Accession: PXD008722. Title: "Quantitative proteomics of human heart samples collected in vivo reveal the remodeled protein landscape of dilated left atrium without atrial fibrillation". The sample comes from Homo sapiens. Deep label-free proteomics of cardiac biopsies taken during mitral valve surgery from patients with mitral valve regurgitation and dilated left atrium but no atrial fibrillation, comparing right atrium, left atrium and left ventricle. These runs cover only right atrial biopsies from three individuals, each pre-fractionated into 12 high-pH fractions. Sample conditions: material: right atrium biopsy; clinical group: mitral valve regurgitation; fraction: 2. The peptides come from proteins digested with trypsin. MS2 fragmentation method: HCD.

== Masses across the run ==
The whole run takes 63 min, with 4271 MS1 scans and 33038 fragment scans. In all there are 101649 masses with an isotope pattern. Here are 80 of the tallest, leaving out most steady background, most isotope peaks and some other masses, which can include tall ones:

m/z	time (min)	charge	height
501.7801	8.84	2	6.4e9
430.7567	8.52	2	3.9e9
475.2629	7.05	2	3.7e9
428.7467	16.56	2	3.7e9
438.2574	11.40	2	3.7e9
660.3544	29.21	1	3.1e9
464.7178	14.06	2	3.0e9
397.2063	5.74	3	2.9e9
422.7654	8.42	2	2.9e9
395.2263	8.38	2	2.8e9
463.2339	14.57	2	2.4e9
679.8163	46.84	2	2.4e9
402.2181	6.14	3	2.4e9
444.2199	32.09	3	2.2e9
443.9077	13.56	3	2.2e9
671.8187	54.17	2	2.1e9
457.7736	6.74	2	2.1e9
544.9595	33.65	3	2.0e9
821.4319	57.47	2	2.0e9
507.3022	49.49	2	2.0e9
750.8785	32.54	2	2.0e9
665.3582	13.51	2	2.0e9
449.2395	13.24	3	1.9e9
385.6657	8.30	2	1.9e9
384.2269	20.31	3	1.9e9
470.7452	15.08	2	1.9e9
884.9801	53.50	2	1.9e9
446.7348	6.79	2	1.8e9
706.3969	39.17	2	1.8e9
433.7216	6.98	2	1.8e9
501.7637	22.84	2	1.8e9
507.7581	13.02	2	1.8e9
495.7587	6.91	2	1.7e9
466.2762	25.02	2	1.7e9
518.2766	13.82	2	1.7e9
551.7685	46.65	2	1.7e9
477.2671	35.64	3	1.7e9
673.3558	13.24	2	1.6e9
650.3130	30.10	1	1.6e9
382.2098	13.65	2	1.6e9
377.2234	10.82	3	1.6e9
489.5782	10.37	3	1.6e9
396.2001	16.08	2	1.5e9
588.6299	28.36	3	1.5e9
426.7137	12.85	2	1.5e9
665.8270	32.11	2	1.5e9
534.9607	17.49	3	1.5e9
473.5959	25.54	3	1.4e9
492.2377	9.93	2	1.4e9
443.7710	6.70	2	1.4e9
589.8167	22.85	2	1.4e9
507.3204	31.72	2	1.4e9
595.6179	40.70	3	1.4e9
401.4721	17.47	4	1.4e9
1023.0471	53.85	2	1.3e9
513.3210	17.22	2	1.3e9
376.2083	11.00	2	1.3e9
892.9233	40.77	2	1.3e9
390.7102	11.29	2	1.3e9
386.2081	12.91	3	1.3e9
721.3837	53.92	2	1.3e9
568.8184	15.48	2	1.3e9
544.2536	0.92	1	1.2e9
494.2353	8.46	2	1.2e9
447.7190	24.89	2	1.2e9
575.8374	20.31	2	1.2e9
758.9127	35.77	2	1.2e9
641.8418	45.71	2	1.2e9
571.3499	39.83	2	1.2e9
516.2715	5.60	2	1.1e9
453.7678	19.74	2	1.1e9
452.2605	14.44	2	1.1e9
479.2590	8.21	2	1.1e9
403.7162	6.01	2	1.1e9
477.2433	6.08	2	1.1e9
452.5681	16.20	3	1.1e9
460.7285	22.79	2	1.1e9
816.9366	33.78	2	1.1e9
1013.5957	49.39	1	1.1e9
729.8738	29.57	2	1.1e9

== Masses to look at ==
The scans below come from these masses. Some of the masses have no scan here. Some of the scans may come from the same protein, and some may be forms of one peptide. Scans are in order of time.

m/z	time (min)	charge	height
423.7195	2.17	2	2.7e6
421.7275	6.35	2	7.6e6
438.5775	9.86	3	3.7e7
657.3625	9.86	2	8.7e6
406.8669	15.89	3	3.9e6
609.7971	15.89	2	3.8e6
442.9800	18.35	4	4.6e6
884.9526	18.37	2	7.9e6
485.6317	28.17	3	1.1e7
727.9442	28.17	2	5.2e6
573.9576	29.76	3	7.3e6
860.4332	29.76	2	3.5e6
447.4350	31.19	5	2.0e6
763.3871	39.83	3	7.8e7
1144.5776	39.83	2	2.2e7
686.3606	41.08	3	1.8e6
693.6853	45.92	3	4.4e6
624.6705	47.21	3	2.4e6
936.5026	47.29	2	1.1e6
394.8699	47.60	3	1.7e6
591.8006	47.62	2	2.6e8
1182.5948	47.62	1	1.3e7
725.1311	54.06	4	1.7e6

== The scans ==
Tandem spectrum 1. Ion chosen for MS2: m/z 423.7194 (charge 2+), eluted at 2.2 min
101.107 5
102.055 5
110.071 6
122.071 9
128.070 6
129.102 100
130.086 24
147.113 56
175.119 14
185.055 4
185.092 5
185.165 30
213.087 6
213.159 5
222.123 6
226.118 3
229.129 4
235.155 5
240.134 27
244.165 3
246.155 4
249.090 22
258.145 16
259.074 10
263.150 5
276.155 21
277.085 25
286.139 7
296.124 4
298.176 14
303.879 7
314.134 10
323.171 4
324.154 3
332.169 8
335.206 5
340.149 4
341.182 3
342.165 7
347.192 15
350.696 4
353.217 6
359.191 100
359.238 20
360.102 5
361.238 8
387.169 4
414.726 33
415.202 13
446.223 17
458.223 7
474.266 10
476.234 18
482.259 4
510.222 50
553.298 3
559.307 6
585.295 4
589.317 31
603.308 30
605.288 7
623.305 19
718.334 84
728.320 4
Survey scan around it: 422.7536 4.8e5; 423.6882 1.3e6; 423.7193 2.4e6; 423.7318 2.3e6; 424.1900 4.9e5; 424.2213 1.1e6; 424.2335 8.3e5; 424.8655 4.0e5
Best match: KDEDIAR (secure)
From: Coiled-coil domain-containing protein 50 (CCDC50, Q8IVM0)
Peaks accounted for:
* 175.12 = y1
* 246.16 = y2
* 359.24 = y3
* 474.27 = y4
* 603.31 = y5
* 718.33 = y6
* 229.13 = y2-NH3
* 585.30 = y5-H2O
* 226.12 = b2-H2O
* 101.11 = a1
* 415.20 = p-NH3²⁺
* 102.06 = immonium E

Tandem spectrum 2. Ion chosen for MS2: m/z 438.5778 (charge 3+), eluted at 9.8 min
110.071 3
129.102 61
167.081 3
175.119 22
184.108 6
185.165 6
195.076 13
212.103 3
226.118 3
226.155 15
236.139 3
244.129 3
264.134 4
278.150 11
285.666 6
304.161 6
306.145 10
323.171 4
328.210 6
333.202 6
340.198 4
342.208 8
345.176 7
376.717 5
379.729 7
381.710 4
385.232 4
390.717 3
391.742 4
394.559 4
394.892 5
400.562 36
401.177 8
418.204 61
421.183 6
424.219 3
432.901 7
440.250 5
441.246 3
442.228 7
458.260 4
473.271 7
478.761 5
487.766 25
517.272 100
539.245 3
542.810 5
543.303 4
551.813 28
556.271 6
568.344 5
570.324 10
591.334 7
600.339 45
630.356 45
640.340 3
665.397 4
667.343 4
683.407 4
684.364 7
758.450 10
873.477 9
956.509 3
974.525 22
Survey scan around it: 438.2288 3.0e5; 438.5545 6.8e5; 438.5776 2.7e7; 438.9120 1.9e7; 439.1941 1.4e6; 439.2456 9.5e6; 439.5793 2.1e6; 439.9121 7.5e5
Best match: NPKTDKLVNER (secure)
From: Sodium/potassium-transporting ATPase subunit alpha-1 (ATP1A1, P05023)
Peaks accounted for:
* 175.12 = y1
* 304.16 = y2
* 418.20 = y3
* 517.27 = y4
* 630.36 = y5
* 758.45 = y6
* 379.73 = y6²⁺
* 873.48 = y7
* 974.53 = y8
* 487.77 = y8²⁺
* 551.81 = y9²⁺
* 600.34 = y10²⁺
* 400.56 = y10³⁺
* 212.10 = b2
* 340.20 = b3
* 441.25 = b4
* 556.27 = b5
* 684.36 = b6
* 401.18 = y3-NH3
* 956.51 = y8-H2O
* 478.76 = y8-H2O²⁺
* 542.81 = y9-H2O²⁺
* 543.30 = y9-NH3²⁺
* 591.33 = y10-H2O²⁺
* 195.08 = b2-NH3
* 323.17 = b3-NH3
* 424.22 = b4-NH3
* 539.25 = b5-NH3
* 667.34 = b6-NH3
* 390.72 = b7-NH3²⁺
* 440.25 = b8-NH3²⁺
* 184.11 = a2
* 432.90 = p-NH3³⁺
* 226.16 = internal PK
* 244.13 = internal DK
* 345.18 = internal KTD
* 442.23 = internal PKTD
* 458.26 = internal TDKL
* 473.27 = internal KTDK
* 570.32 = internal PKTDK
* 683.41 = internal PKTDKL

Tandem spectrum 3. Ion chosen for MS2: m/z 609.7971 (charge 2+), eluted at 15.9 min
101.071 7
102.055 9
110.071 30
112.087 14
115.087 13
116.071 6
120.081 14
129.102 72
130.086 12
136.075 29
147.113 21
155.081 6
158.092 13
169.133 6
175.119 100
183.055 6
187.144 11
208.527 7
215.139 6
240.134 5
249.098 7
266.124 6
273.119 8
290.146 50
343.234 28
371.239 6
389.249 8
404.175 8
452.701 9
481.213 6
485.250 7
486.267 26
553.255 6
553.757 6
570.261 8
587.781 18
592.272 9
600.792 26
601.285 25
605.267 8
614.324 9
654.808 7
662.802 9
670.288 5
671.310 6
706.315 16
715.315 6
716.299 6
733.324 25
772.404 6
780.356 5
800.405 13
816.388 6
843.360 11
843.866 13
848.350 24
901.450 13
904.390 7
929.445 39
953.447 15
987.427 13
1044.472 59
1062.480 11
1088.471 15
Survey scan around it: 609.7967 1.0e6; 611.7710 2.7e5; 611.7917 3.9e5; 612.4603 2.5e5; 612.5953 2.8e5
Best match: LTRDQWEDR (secure)
From: Ezrin (EZR, P15311)
Peaks accounted for:
* 175.12 = y1
* 290.15 = y2
* 605.27 = y4
* 733.32 = y5
* 848.35 = y6
* 553.26 = y8²⁺
* 215.14 = b2
* 371.24 = b3
* 486.27 = b4
* 614.32 = b5
* 800.41 = b6
* 929.45 = b7
* 1044.47 = b8
* 158.09 = y1-NH3
* 273.12 = y2-NH3
* 715.32 = y5-H2O
* 716.30 = y5-NH3
* 987.43 = y7-NH3
* 1088.47 = y8-NH3
* 187.14 = a2
* 772.40 = a6
* 901.45 = a7
* 600.79 = p-H2O²⁺
* 601.29 = p-NH3²⁺
* 101.07 = immonium Q
* 102.06 = immonium E
* 112.09 = immonium R-NH3
* 553.76 = y8²⁺ M+1

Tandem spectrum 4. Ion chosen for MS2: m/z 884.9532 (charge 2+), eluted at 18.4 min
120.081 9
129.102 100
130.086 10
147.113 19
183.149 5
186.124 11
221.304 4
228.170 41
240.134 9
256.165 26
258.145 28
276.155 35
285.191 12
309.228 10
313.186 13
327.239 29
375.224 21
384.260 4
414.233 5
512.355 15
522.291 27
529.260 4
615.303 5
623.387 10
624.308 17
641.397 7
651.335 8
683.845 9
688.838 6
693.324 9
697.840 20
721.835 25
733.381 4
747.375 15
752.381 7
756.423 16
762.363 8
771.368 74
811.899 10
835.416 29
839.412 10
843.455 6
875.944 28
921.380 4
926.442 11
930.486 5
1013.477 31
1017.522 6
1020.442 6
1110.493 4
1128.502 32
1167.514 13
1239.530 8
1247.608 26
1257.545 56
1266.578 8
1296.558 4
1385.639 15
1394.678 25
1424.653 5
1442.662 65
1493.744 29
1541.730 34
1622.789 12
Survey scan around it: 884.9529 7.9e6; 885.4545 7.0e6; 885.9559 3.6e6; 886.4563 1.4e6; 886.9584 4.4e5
Best match: VKVGKEDSSSTEFVEK (secure)
From: Sorting nexin-2 (SNX2, O60749)
Peaks accounted for:
* 147.11 = y1
* 276.16 = y2
* 375.22 = y3
* 522.29 = y4
* 651.34 = y5
* 752.38 = y6
* 839.41 = y7
* 926.44 = y8
* 1013.48 = y9
* 1128.50 = y10
* 1257.55 = y11
* 1385.64 = y12
* 693.32 = y12²⁺
* 1442.66 = y13
* 721.84 = y13²⁺
* 1541.73 = y14
* 771.37 = y14²⁺
* 835.42 = y15²⁺
* 228.17 = b2
* 327.24 = b3
* 384.26 = b4
* 512.36 = b5
* 641.40 = b6
* 756.42 = b7
* 843.46 = b8
* 930.49 = b9
* 1017.52 = b10
* 1247.61 = b12
* 624.31 = b12²⁺
* 1394.68 = b13
* 697.84 = b13²⁺
* 1493.74 = b14
* 747.38 = b14²⁺
* 1622.79 = b15
* 811.90 = b15²⁺
* 129.10 = y1-H2O
* 130.09 = y1-NH3
* 258.15 = y2-H2O
* 1110.49 = y10-H2O
* 1239.53 = y11-H2O
* 1424.65 = y13-H2O
* 762.36 = y14-H2O²⁺
* 309.23 = b3-H2O
* 623.39 = b6-H2O
* 615.30 = b12-H2O²⁺
* 688.84 = b13-H2O²⁺
* 875.94 = p-H2O²⁺
* 186.12 = internal GK
* 285.19 = internal KVG
* 414.23 = internal VGKE
* 120.08 = immonium F

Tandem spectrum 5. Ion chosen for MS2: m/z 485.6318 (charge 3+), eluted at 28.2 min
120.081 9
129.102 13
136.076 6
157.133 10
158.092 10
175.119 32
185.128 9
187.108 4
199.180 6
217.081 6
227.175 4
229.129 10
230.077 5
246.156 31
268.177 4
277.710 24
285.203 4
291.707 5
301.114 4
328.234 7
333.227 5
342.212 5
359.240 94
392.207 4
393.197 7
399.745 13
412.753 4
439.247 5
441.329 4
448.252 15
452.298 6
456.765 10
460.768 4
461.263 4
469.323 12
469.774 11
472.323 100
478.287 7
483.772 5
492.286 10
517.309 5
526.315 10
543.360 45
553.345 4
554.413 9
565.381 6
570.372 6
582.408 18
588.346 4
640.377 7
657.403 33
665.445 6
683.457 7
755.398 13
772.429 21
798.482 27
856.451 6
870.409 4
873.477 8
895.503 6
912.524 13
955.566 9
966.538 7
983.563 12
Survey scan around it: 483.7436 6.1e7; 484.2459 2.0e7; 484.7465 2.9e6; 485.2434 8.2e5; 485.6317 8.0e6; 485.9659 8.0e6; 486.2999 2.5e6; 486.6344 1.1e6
Best match: KRIALTDNALIAR (secure)
From: Large ribosomal subunit protein uL30 (RPL7, P18124)
Peaks accounted for:
* 175.12 = y1
* 246.16 = y2
* 359.24 = y3
* 472.32 = y4
* 543.36 = y5
* 657.40 = y6
* 772.43 = y7
* 873.48 = y8
* 285.20 = b2
* 469.32 = b4
* 582.41 = b5
* 291.71 = b5²⁺
* 683.46 = b6
* 798.48 = b7
* 399.75 = b7²⁺
* 912.52 = b8
* 456.77 = b8²⁺
* 983.56 = b9
* 492.29 = b9²⁺
* 158.09 = y1-NH3
* 229.13 = y2-NH3
* 342.21 = y3-NH3
* 640.38 = y6-NH3
* 755.40 = y7-NH3
* 856.45 = y8-NH3
* 268.18 = b2-NH3
* 452.30 = b4-NH3
* 565.38 = b5-NH3
* 665.45 = b6-H2O
* 333.23 = b6-H2O²⁺
* 895.50 = b8-NH3
* 448.25 = b8-NH3²⁺
* 966.54 = b9-NH3
* 483.77 = b9-NH3²⁺
* 441.33 = a4
* 554.41 = a5
* 955.57 = a9
* 157.13 = internal IA-CO
* 185.13 = internal IA
* 199.18 = internal LI-CO
* 217.08 = internal TD
* 227.18 = internal LI
* 230.08 = internal DN
* 301.11 = internal DNA

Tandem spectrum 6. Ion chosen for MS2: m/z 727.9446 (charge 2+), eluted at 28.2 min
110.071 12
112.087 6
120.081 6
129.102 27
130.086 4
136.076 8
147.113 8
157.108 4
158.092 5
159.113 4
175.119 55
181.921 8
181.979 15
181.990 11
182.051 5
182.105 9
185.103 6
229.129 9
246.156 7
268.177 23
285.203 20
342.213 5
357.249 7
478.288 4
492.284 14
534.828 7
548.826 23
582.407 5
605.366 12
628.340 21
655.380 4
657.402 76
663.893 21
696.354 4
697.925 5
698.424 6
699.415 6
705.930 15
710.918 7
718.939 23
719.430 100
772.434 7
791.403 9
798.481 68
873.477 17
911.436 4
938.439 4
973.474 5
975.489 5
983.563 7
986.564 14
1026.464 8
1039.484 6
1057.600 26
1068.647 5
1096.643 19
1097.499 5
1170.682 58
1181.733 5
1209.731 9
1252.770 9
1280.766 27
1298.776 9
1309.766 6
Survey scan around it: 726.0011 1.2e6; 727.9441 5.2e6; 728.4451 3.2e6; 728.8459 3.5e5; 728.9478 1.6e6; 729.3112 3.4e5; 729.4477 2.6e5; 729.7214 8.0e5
The same neutral mass as scan 5, at another charge and at about the same time. The peaks in common include scan 5's b7, b9, b9²⁺, y1, y2, y6, y7 and y8.
Best match: KRIALTDNALIAR (secure)
From: Large ribosomal subunit protein uL30 (RPL7, P18124)
Peaks accounted for:
* 175.12 = y1
* 246.16 = y2
* 657.40 = y6
* 772.43 = y7
* 873.48 = y8
* 986.56 = y9
* 1057.60 = y10
* 1170.68 = y11
* 663.89 = y12²⁺
* 285.20 = b2
* 582.41 = b5
* 798.48 = b7
* 983.56 = b9
* 492.28 = b9²⁺
* 1096.64 = b10
* 548.83 = b10²⁺
* 1209.73 = b11
* 605.37 = b11²⁺
* 1280.77 = b12
* 157.11 = y1-H2O
* 158.09 = y1-NH3
* 229.13 = y2-NH3
* 342.21 = y3-NH3
* 1309.77 = y12-NH3
* 655.38 = y12-NH3²⁺
* 268.18 = b2-NH3
* 1068.65 = a10
* 1181.73 = a11
* 1252.77 = a12
* 718.94 = p-H2O²⁺
* 719.43 = p-NH3²⁺
* 112.09 = immonium R-NH3

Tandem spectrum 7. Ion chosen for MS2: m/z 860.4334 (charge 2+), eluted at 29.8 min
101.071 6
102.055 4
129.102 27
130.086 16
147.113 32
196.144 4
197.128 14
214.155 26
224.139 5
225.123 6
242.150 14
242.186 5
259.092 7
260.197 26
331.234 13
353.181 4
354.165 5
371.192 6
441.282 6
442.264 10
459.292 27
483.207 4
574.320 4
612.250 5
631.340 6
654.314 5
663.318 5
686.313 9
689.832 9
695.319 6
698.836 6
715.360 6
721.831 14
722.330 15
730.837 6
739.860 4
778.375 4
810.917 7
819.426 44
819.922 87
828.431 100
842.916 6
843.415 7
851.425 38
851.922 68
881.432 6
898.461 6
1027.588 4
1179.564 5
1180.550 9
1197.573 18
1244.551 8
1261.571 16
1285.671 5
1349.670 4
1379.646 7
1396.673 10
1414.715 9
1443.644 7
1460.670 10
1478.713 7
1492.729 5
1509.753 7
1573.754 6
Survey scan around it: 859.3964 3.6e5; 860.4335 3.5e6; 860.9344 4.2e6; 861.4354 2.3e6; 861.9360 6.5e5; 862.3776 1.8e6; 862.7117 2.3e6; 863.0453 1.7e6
Best match: QLEEELRTM(+15.99)DQALK (secure)
From: Isoform 2 of Tropomyosin beta chain (TPM2, P07951-2) (or a close relative)
Peaks accounted for:
* 147.11 = y1
* 260.20 = y2
* 331.23 = y3
* 459.29 = y4
* 574.32 = y5
* 1349.67 = y11
* 1478.71 = y12
* 739.86 = y12²⁺
* 242.15 = b2
* 371.19 = b3
* 898.46 = b7
* 1261.57 = b10
* 695.32 = b11²⁺
* 1460.67 = b12
* 730.84 = b12²⁺
* 1573.75 = b13
* 129.10 = y1-H2O
* 130.09 = y1-NH3
* 242.19 = y2-H2O
* 441.28 = y4-H2O
* 442.26 = y4-NH3
* 1027.59 = y9-CH4SO
* 1285.67 = y11-CH4SO
* 1414.72 = y12-CH4SO
* 224.14 = b2-H2O
* 225.12 = b2-NH3
* 353.18 = b3-H2O
* 354.17 = b3-NH3
* 483.21 = b4-NH3
* 612.25 = b5-NH3
* 881.43 = b7-NH3
* 1197.57 = b10-CH4SO
* 1244.55 = b10-NH3
* 686.31 = b11-H2O²⁺
* 1396.67 = b12-CH4SO
* 1443.64 = b12-NH3
* 721.83 = b12-H2O²⁺
* 722.33 = b12-NH3²⁺
* 1509.75 = b13-CH4SO
* 778.38 = b13-H2O²⁺
* 101.07 = a1
* 214.16 = a2
* 828.43 = p-CH4SO²⁺
* 851.43 = p-H2O²⁺
* 851.92 = p-NH3²⁺
* 259.09 = internal EE
* 102.06 = immonium E

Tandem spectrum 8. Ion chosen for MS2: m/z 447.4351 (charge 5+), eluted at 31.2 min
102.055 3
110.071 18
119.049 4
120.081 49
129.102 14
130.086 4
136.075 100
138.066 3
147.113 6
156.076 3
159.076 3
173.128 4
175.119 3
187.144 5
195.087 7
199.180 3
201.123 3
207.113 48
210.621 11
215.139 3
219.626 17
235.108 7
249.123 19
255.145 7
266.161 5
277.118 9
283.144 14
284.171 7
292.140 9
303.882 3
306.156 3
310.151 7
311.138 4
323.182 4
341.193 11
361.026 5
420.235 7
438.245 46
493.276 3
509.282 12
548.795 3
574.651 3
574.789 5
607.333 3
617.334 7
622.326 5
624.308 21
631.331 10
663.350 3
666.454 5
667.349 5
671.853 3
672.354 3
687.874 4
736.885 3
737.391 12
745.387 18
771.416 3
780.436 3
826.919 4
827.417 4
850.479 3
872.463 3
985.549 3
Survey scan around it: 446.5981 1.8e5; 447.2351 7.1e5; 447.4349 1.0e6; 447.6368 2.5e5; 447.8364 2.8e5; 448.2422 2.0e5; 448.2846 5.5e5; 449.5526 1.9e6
Best match: AYFETEKKHFTILDAPGHK picked at isotope +1 (secure)
From: Eukaryotic peptide chain release factor GTP-binding subunit ERF3A (GSPT1, P15170)
Peaks accounted for:
* 147.11 = y1
* 284.17 = y2
* 341.19 = y3
* 438.25 = y4
* 219.63 = y4²⁺
* 509.28 = y5
* 255.15 = y5²⁺
* 624.31 = y6
* 737.39 = y7
* 850.48 = y8
* 574.65 = y15³⁺
* 235.11 = b2
* 129.10 = y1-H2O
* 130.09 = y1-NH3
* 266.16 = y2-H2O
* 323.18 = y3-H2O
* 420.24 = y4-H2O
* 207.11 = a2
* 187.14 = internal TI-CO
* 195.09 = internal GH
* 215.14 = internal TI
* 249.12 = internal FT
* 277.12 = internal FE
* 283.14 = internal YF-CO
* 292.14 = internal PGH
* 311.14 = internal YF
* 102.06 = immonium E
* 110.07 = immonium H
* 120.08 = immonium F
* 136.08 = immonium Y

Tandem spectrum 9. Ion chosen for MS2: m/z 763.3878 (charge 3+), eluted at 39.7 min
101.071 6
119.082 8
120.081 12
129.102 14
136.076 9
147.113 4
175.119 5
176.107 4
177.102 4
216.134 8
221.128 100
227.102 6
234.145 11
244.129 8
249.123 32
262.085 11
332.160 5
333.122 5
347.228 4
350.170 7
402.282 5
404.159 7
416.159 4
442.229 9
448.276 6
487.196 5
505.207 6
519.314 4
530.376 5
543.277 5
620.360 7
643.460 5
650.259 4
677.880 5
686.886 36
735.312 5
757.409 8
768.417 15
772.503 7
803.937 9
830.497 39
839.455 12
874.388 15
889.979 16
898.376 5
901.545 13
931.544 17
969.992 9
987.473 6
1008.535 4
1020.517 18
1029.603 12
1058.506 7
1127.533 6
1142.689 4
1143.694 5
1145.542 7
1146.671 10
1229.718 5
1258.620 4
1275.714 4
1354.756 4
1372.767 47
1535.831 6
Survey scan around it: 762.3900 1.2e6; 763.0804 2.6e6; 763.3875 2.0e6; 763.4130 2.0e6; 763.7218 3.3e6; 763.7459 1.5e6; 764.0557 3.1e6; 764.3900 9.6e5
Best match: TFTC(+57.02)TAAYPESKTPLTATLSK (secure)
From: Immunoglobulin heavy constant alpha 1 (IGHA1, P01876)
Peaks accounted for:
* 147.11 = y1
* 234.15 = y2
* 347.23 = y3
* 448.28 = y4
* 519.31 = y5
* 620.36 = y6
* 830.50 = y8
* 931.54 = y9
* 1146.67 = y11
* 1275.71 = y12
* 1372.77 = y13
* 686.89 = y13²⁺
* 1535.83 = y14
* 768.42 = y14²⁺
* 803.94 = y15²⁺
* 839.46 = y16²⁺
* 889.98 = y17²⁺
* 969.99 = y18²⁺
* 1020.52 = y19²⁺
* 249.12 = b2
* 350.17 = b3
* 129.10 = y1-H2O
* 216.13 = y2-H2O
* 1354.76 = y13-H2O
* 677.88 = y13-H2O²⁺
* 332.16 = b3-H2O
* 735.31 = b7-H2O
* 898.38 = b8-H2O
* 221.13 = a2
* 227.10 = internal PE
* 244.13 = internal TAA
* 262.09 = internal TC(+57.02)
* 333.12 = internal C(+57.02)TA
* 404.16 = internal C(+57.02)TAA
* 442.23 = internal PESK
* 543.28 = internal PESKT
* 120.08 = immonium F
* 136.08 = immonium Y

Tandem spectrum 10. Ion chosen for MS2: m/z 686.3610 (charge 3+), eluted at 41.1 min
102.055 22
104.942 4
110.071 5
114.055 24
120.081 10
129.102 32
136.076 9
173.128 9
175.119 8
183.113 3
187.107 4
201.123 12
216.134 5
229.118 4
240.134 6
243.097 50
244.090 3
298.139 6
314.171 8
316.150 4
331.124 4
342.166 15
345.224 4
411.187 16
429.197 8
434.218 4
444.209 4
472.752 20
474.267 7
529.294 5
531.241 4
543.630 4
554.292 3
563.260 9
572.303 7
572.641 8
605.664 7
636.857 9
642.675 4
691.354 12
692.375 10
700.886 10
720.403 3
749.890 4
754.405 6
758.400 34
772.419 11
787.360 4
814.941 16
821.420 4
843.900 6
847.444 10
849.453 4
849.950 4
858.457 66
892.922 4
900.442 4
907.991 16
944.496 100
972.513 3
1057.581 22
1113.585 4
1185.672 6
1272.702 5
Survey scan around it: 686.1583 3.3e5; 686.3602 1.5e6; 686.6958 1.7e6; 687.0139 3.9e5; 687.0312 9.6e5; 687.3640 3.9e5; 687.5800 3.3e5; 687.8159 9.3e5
Best match: (+42.01)-AEVSIDQSKLPGVKEVC(+57.02)R (secure)
From: Coiled-coil domain-containing protein 50 (CCDC50, Q8IVM0)
Peaks accounted for:
* 175.12 = y1
* 434.22 = y3
* 563.26 = y4
* 691.35 = y5
* 847.44 = y7
* 944.50 = y8
* 472.75 = y8²⁺
* 1057.58 = y9
* 529.29 = y9²⁺
* 1185.67 = y10
* 1272.70 = y11
* 636.86 = y11²⁺
* 700.89 = y12²⁺
* 758.40 = y13²⁺
* 814.94 = y14²⁺
* 858.46 = y15²⁺
* 572.64 = y15³⁺
* 907.99 = y16²⁺
* 605.66 = y16³⁺
* 972.51 = y17²⁺
* 114.06 = b1
* 243.10 = b2
* 342.17 = b3
* 429.20 = b4
* 1113.59 = b10
* 772.42 = y6-H2O
* 692.38 = y12-NH3²⁺
* 749.89 = y13-NH3²⁺
* 849.45 = y15-H2O²⁺
* 849.95 = y15-NH3²⁺
* 411.19 = b4-H2O
* 314.17 = a3
* 173.13 = internal SI-CO
* 183.11 = internal SI-H2O
* 187.11 = internal VS
* 201.12 = internal SI
* 216.13 = internal SK
* 229.12 = internal EV
* 244.09 = internal DQ
* 298.14 = internal EVS-H2O
* 316.15 = internal EVS
* 331.12 = internal DQS
* 444.21 = internal SIDQ
* 102.06 = immonium E

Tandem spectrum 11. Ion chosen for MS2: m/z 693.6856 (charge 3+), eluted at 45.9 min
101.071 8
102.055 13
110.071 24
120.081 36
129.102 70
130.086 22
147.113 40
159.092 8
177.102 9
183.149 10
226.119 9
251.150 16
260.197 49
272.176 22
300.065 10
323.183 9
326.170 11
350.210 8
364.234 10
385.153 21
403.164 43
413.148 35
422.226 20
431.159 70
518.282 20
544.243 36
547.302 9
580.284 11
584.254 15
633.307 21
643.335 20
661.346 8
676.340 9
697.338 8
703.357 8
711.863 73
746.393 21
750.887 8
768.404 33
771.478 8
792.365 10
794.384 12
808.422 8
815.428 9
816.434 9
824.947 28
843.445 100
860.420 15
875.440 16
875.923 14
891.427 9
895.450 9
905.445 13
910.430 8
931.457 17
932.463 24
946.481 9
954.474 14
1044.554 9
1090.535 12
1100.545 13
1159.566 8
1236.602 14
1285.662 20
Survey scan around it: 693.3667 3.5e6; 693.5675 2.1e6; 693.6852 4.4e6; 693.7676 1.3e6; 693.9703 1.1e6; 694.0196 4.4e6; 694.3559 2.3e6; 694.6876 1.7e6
Best match: C(+39.99)SSILLHGKEQPLDEELK (favoured)
From: Sodium/potassium-transporting ATPase subunit alpha-1 (ATP1A1, P05023), if the peptide is right
Peaks accounted for:
* 147.11 = y1
* 260.20 = y2
* 518.28 = y4
* 633.31 = y5
* 746.39 = y6
* 843.45 = y7
* 422.23 = y7²⁺
* 1100.55 = y9
* 1285.66 = y11
* 643.34 = y11²⁺
* 711.86 = y12²⁺
* 768.40 = y13²⁺
* 824.95 = y14²⁺
* 431.16 = b4
* 544.24 = b5
* 794.38 = b7
* 1236.60 = b11
* 910.43 = b16²⁺
* 129.10 = y1-H2O
* 130.09 = y1-NH3
* 954.47 = y8-NH3
* 703.36 = y12-NH3²⁺
* 816.43 = y14-NH3²⁺
* 300.07 = b3-H2O
* 413.15 = b4-H2O
* 1090.54 = b10-H2O
* 403.16 = a4
* 226.12 = internal QP
* 251.15 = internal LH
* 323.18 = internal HGK
* 326.17 = internal PLD
* 364.23 = internal LLH
* 584.25 = internal PLDEE
* 697.34 = internal PLDEEL
* 101.07 = immonium Q
* 102.06 = immonium E
* 110.07 = immonium H

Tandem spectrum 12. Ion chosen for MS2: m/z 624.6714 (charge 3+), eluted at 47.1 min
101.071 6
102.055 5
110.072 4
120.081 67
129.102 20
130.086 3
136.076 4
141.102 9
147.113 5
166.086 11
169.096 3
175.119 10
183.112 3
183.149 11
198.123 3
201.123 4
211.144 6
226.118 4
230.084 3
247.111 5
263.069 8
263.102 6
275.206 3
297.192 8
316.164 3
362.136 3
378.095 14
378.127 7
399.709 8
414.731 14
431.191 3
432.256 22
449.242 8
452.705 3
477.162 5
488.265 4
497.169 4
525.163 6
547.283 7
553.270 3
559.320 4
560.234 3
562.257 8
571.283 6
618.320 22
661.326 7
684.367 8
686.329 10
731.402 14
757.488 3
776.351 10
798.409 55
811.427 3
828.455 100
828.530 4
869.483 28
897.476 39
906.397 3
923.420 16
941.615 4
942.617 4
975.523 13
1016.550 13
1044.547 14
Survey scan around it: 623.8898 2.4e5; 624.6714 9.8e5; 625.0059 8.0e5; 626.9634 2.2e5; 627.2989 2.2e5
Best match: ERPTSLNVFPLADGTVR (secure)
From: C-Jun-amino-terminal kinase-interacting protein 3 (MAPK8IP3, Q9UPT6)
Peaks accounted for:
* 175.12 = y1
* 432.26 = y4
* 547.28 = y5
* 618.32 = y6
* 731.40 = y7
* 828.46 = y8
* 414.73 = y8²⁺
* 975.52 = y9
* 488.27 = y9²⁺
* 571.28 = b5
* 684.37 = b6
* 798.41 = b7
* 399.71 = b7²⁺
* 897.48 = b8
* 449.24 = b8²⁺
* 1044.55 = b9
* 811.43 = y8-NH3
* 553.27 = b5-H2O
* 102.06 = a1
* 869.48 = a8
* 1016.55 = a9
* 183.11 = internal SL-H2O
* 183.15 = internal PL-CO
* 201.12 = internal SL
* 211.14 = internal PL
* 120.08 = immonium F

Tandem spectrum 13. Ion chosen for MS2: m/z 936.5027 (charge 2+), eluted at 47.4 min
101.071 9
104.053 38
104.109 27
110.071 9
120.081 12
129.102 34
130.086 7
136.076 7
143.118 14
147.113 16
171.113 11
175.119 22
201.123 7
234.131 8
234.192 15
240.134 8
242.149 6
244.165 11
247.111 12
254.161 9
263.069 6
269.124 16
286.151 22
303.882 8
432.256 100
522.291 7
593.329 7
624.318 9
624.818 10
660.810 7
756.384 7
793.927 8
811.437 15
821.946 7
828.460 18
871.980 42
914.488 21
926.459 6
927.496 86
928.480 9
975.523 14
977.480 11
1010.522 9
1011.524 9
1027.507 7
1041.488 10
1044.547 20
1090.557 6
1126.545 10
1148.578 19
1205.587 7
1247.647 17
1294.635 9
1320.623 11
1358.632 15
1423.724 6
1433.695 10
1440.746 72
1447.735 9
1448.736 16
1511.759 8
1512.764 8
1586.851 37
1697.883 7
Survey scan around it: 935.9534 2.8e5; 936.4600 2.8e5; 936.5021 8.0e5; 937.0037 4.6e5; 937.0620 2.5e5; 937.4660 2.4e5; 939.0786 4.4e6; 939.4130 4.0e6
Same neutral mass as scan 12, at another charge and at about the same time. Shared peaks include scan 12's b9, y1, y4, y8 and y9.
Best match: ERPTSLNVFPLADGTVR (probable)
From: C-Jun-amino-terminal kinase-interacting protein 3 (MAPK8IP3, Q9UPT6)
Peaks accounted for:
* 175.12 = y1
* 432.26 = y4
* 828.46 = y8
* 975.52 = y9
* 1586.85 = y15
* 793.93 = y15²⁺
* 871.98 = y16²⁺
* 286.15 = b2
* 1044.55 = b9
* 1440.75 = b13
* 1697.88 = b16
* 811.44 = y8-NH3
* 269.12 = b2-NH3
* 1423.72 = b13-NH3
* 927.50 = p-H2O²⁺
* 201.12 = internal SL
* 254.16 = internal RP
* 120.08 = immonium F

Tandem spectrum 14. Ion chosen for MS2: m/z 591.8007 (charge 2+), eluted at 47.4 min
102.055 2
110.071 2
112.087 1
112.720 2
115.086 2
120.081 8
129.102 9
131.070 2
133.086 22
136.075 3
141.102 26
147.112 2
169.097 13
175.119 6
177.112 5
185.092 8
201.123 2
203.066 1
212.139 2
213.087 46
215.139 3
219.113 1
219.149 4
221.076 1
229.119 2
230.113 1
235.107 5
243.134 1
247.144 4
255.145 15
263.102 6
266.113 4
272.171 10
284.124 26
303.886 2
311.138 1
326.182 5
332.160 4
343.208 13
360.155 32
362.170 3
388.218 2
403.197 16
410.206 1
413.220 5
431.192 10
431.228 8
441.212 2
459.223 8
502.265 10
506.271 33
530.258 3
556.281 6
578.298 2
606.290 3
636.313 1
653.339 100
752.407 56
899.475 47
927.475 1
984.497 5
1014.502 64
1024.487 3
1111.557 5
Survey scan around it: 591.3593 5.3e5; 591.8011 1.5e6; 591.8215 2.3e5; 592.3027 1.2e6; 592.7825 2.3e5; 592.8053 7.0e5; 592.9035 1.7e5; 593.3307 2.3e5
Best match: APDFVFYAPR (secure)
From: Ezrin (EZR, P15311) (or a close relative)
Peaks accounted for:
* 175.12 = y1
* 272.17 = y2
* 343.21 = y3
* 506.27 = y4
* 653.34 = y5
* 752.41 = y6
* 899.48 = y7
* 1014.50 = y8
* 1111.56 = y9
* 556.28 = y9²⁺
* 169.10 = b2
* 284.12 = b3
* 431.19 = b4
* 530.26 = b5
* 255.15 = y2-NH3
* 326.18 = y3-NH3
* 636.31 = y5-NH3
* 266.11 = b3-H2O
* 141.10 = a2
* 403.20 = a4
* 502.27 = a5
* 185.09 = internal PD-CO
* 213.09 = internal PD
* 219.15 = internal FV-CO
* 235.11 = internal YA
* 247.14 = internal FV
* 263.10 = internal DF
* 311.14 = internal FY
* 332.16 = internal YAP
* 360.16 = internal PDF
* 362.17 = internal DFV
* 410.21 = internal VFY
* 459.22 = internal PDFV
* 606.29 = internal PDFVF
* 112.09 = immonium R-NH3
* 120.08 = immonium F
* 136.08 = immonium Y

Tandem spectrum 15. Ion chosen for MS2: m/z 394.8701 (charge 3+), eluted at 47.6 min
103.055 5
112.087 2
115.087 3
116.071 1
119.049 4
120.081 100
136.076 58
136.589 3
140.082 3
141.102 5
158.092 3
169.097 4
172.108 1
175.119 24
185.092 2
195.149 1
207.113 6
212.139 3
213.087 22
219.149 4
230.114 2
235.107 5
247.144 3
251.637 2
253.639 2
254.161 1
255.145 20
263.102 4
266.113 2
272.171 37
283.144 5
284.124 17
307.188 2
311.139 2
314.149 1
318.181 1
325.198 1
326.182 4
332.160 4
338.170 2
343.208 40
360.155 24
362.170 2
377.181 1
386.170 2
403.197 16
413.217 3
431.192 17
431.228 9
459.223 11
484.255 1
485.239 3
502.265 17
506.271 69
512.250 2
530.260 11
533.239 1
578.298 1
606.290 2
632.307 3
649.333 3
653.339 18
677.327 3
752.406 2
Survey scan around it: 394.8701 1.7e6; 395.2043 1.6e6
The same neutral mass as scan 14, at another charge and at about the same time. Recurring here: scan 14's b4, b5, y1, y2, y3, y4, y5 and y6.
Best match: APDFVFYAPR (secure)
From: Ezrin (EZR, P15311) (or a close relative)
Peaks accounted for:
* 175.12 = y1
* 272.17 = y2
* 136.59 = y2²⁺
* 343.21 = y3
* 172.11 = y3²⁺
* 506.27 = y4
* 253.64 = y4²⁺
* 653.34 = y5
* 752.41 = y6
* 169.10 = b2
* 284.12 = b3
* 431.19 = b4
* 530.26 = b5
* 677.33 = b6
* 158.09 = y1-NH3
* 254.16 = y2-H2O
* 255.15 = y2-NH3
* 325.20 = y3-H2O
* 326.18 = y3-NH3
* 266.11 = b3-H2O
* 512.25 = b5-H2O
* 141.10 = a2
* 403.20 = a4
* 502.27 = a5
* 649.33 = a6
* 185.09 = internal PD-CO
* 207.11 = internal YA-CO
* 213.09 = internal PD
* 219.15 = internal FV-CO
* 235.11 = internal YA
* 247.14 = internal FV
* 263.10 = internal DF
* 283.14 = internal FY-CO
* 311.14 = internal FY
* 332.16 = internal YAP
* 360.16 = internal PDF
* 362.17 = internal DFV
* 459.22 = internal PDFV
* 606.29 = internal PDFVF
* 112.09 = immonium R-NH3
* 120.08 = immonium F
* 136.08 = immonium Y

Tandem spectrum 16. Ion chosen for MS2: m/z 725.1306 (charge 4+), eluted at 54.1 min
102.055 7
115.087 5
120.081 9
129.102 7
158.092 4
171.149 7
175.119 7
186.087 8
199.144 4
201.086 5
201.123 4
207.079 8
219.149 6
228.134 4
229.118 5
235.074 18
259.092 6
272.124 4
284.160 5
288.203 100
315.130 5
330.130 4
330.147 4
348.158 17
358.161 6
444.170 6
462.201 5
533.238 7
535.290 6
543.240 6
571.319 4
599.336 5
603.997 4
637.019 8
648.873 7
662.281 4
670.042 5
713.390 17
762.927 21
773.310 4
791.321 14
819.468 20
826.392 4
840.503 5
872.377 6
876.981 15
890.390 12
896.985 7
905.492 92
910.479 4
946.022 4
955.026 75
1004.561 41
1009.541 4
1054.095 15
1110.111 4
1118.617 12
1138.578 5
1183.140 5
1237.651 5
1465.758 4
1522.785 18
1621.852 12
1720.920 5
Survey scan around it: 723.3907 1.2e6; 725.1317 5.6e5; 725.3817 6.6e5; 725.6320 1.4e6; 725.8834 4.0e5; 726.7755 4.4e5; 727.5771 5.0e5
Best match: M(+15.99)SINAEEVVVGDLVEVKGGDRIPADLR (secure)
From: Sodium/potassium-transporting ATPase subunit alpha-1 (ATP1A1, P05023)
Peaks accounted for:
* 175.12 = y1
* 288.20 = y2
* 571.32 = y5
* 840.50 = y7
* 535.29 = y10²⁺
* 599.34 = y11²⁺
* 648.87 = y12²⁺
* 713.39 = y13²⁺
* 762.93 = y14²⁺
* 819.47 = y15²⁺
* 876.98 = y16²⁺
* 905.49 = y17²⁺
* 604.00 = y17³⁺
* 955.03 = y18²⁺
* 637.02 = y18³⁺
* 1004.56 = y19²⁺
* 670.04 = y19³⁺
* 1054.10 = y20²⁺
* 1118.62 = y21²⁺
* 1183.14 = y22²⁺
* 235.07 = b2
* 348.16 = b3
* 462.20 = b4
* 533.24 = b5
* 662.28 = b6
* 791.32 = b7
* 890.39 = b8
* 158.09 = y1-NH3
* 896.99 = y17-NH3²⁺
* 946.02 = y18-H2O²⁺
* 1110.11 = y21-NH3²⁺
* 284.16 = b3-CH4SO
* 330.15 = b3-H2O
* 773.31 = b7-H2O
* 826.39 = b8-CH4SO
* 872.38 = b8-H2O
* 207.08 = a2
* 171.15 = internal VV-CO
* 186.09 = internal NA
* 199.14 = internal VV
* 201.09 = internal AE
* 201.12 = internal SI
* 228.13 = internal IN
* 229.12 = internal EV
* 259.09 = internal EE
* 272.12 = internal VGD
* 315.13 = internal NAE
* 330.13 = internal AEE
* 358.16 = internal EEV
* 444.17 = internal NAEE
* 102.06 = immonium E

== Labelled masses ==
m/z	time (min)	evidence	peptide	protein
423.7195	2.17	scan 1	KDEDIAR	CCDC50
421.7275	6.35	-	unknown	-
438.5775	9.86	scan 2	NPKTDKLVNER	ATP1A1
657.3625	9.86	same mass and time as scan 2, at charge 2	NPKTDKLVNER	ATP1A1
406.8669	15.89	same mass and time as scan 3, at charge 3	LTRDQWEDR	EZR
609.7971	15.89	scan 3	LTRDQWEDR	EZR
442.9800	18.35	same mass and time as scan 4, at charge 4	VKVGKEDSSSTEFVEK	SNX2
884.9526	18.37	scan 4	VKVGKEDSSSTEFVEK	SNX2
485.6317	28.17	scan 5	KRIALTDNALIAR	RPL7
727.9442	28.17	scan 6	KRIALTDNALIAR	RPL7
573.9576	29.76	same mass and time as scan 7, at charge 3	QLEEELRTM(+15.99)DQALK	TPM2 (or a close relative)
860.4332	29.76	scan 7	QLEEELRTM(+15.99)DQALK	TPM2 (or a close relative)
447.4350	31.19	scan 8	AYFETEKKHFTILDAPGHK picked at isotope +1	GSPT1
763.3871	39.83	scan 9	TFTC(+57.02)TAAYPESKTPLTATLSK	IGHA1
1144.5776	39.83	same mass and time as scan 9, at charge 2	TFTC(+57.02)TAAYPESKTPLTATLSK	IGHA1
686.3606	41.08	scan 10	(+42.01)-AEVSIDQSKLPGVKEVC(+57.02)R	CCDC50
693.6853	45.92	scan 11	C(+39.99)SSILLHGKEQPLDEELK (uncertain)	ATP1A1, if the peptide is right
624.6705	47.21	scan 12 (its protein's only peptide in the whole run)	ERPTSLNVFPLADGTVR	MAPK8IP3 (rests on one peptide)
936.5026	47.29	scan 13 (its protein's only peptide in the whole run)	ERPTSLNVFPLADGTVR	MAPK8IP3 (rests on one peptide)
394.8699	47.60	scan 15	APDFVFYAPR	EZR (or a close relative)
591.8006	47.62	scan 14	APDFVFYAPR	EZR (or a close relative)
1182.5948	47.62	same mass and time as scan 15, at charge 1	APDFVFYAPR	EZR (or a close relative)
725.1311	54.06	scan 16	M(+15.99)SINAEEVVVGDLVEVKGGDRIPADLR	ATP1A1

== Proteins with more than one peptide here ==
- Scans 1 and 10: 2 peptides of Coiled-coil domain-containing protein 50 (CCDC50, Q8IVM0). These scans cover residues 2-19 and 108-114 of its 306 residues.
- Scans 2 and 16: 2 peptides of Sodium/potassium-transporting ATPase subunit alpha-1 (ATP1A1, P05023). These scans cover residues 178-204 and 838-848 of its 1023 residues. Scan 11 may belong here too.
- Scans 3, 14 and 15: 2 peptides of Ezrin (EZR, P15311). These scans cover residues 163-171 and 264-273 of its 586 residues. 1 of the peptides could also come from a close relative.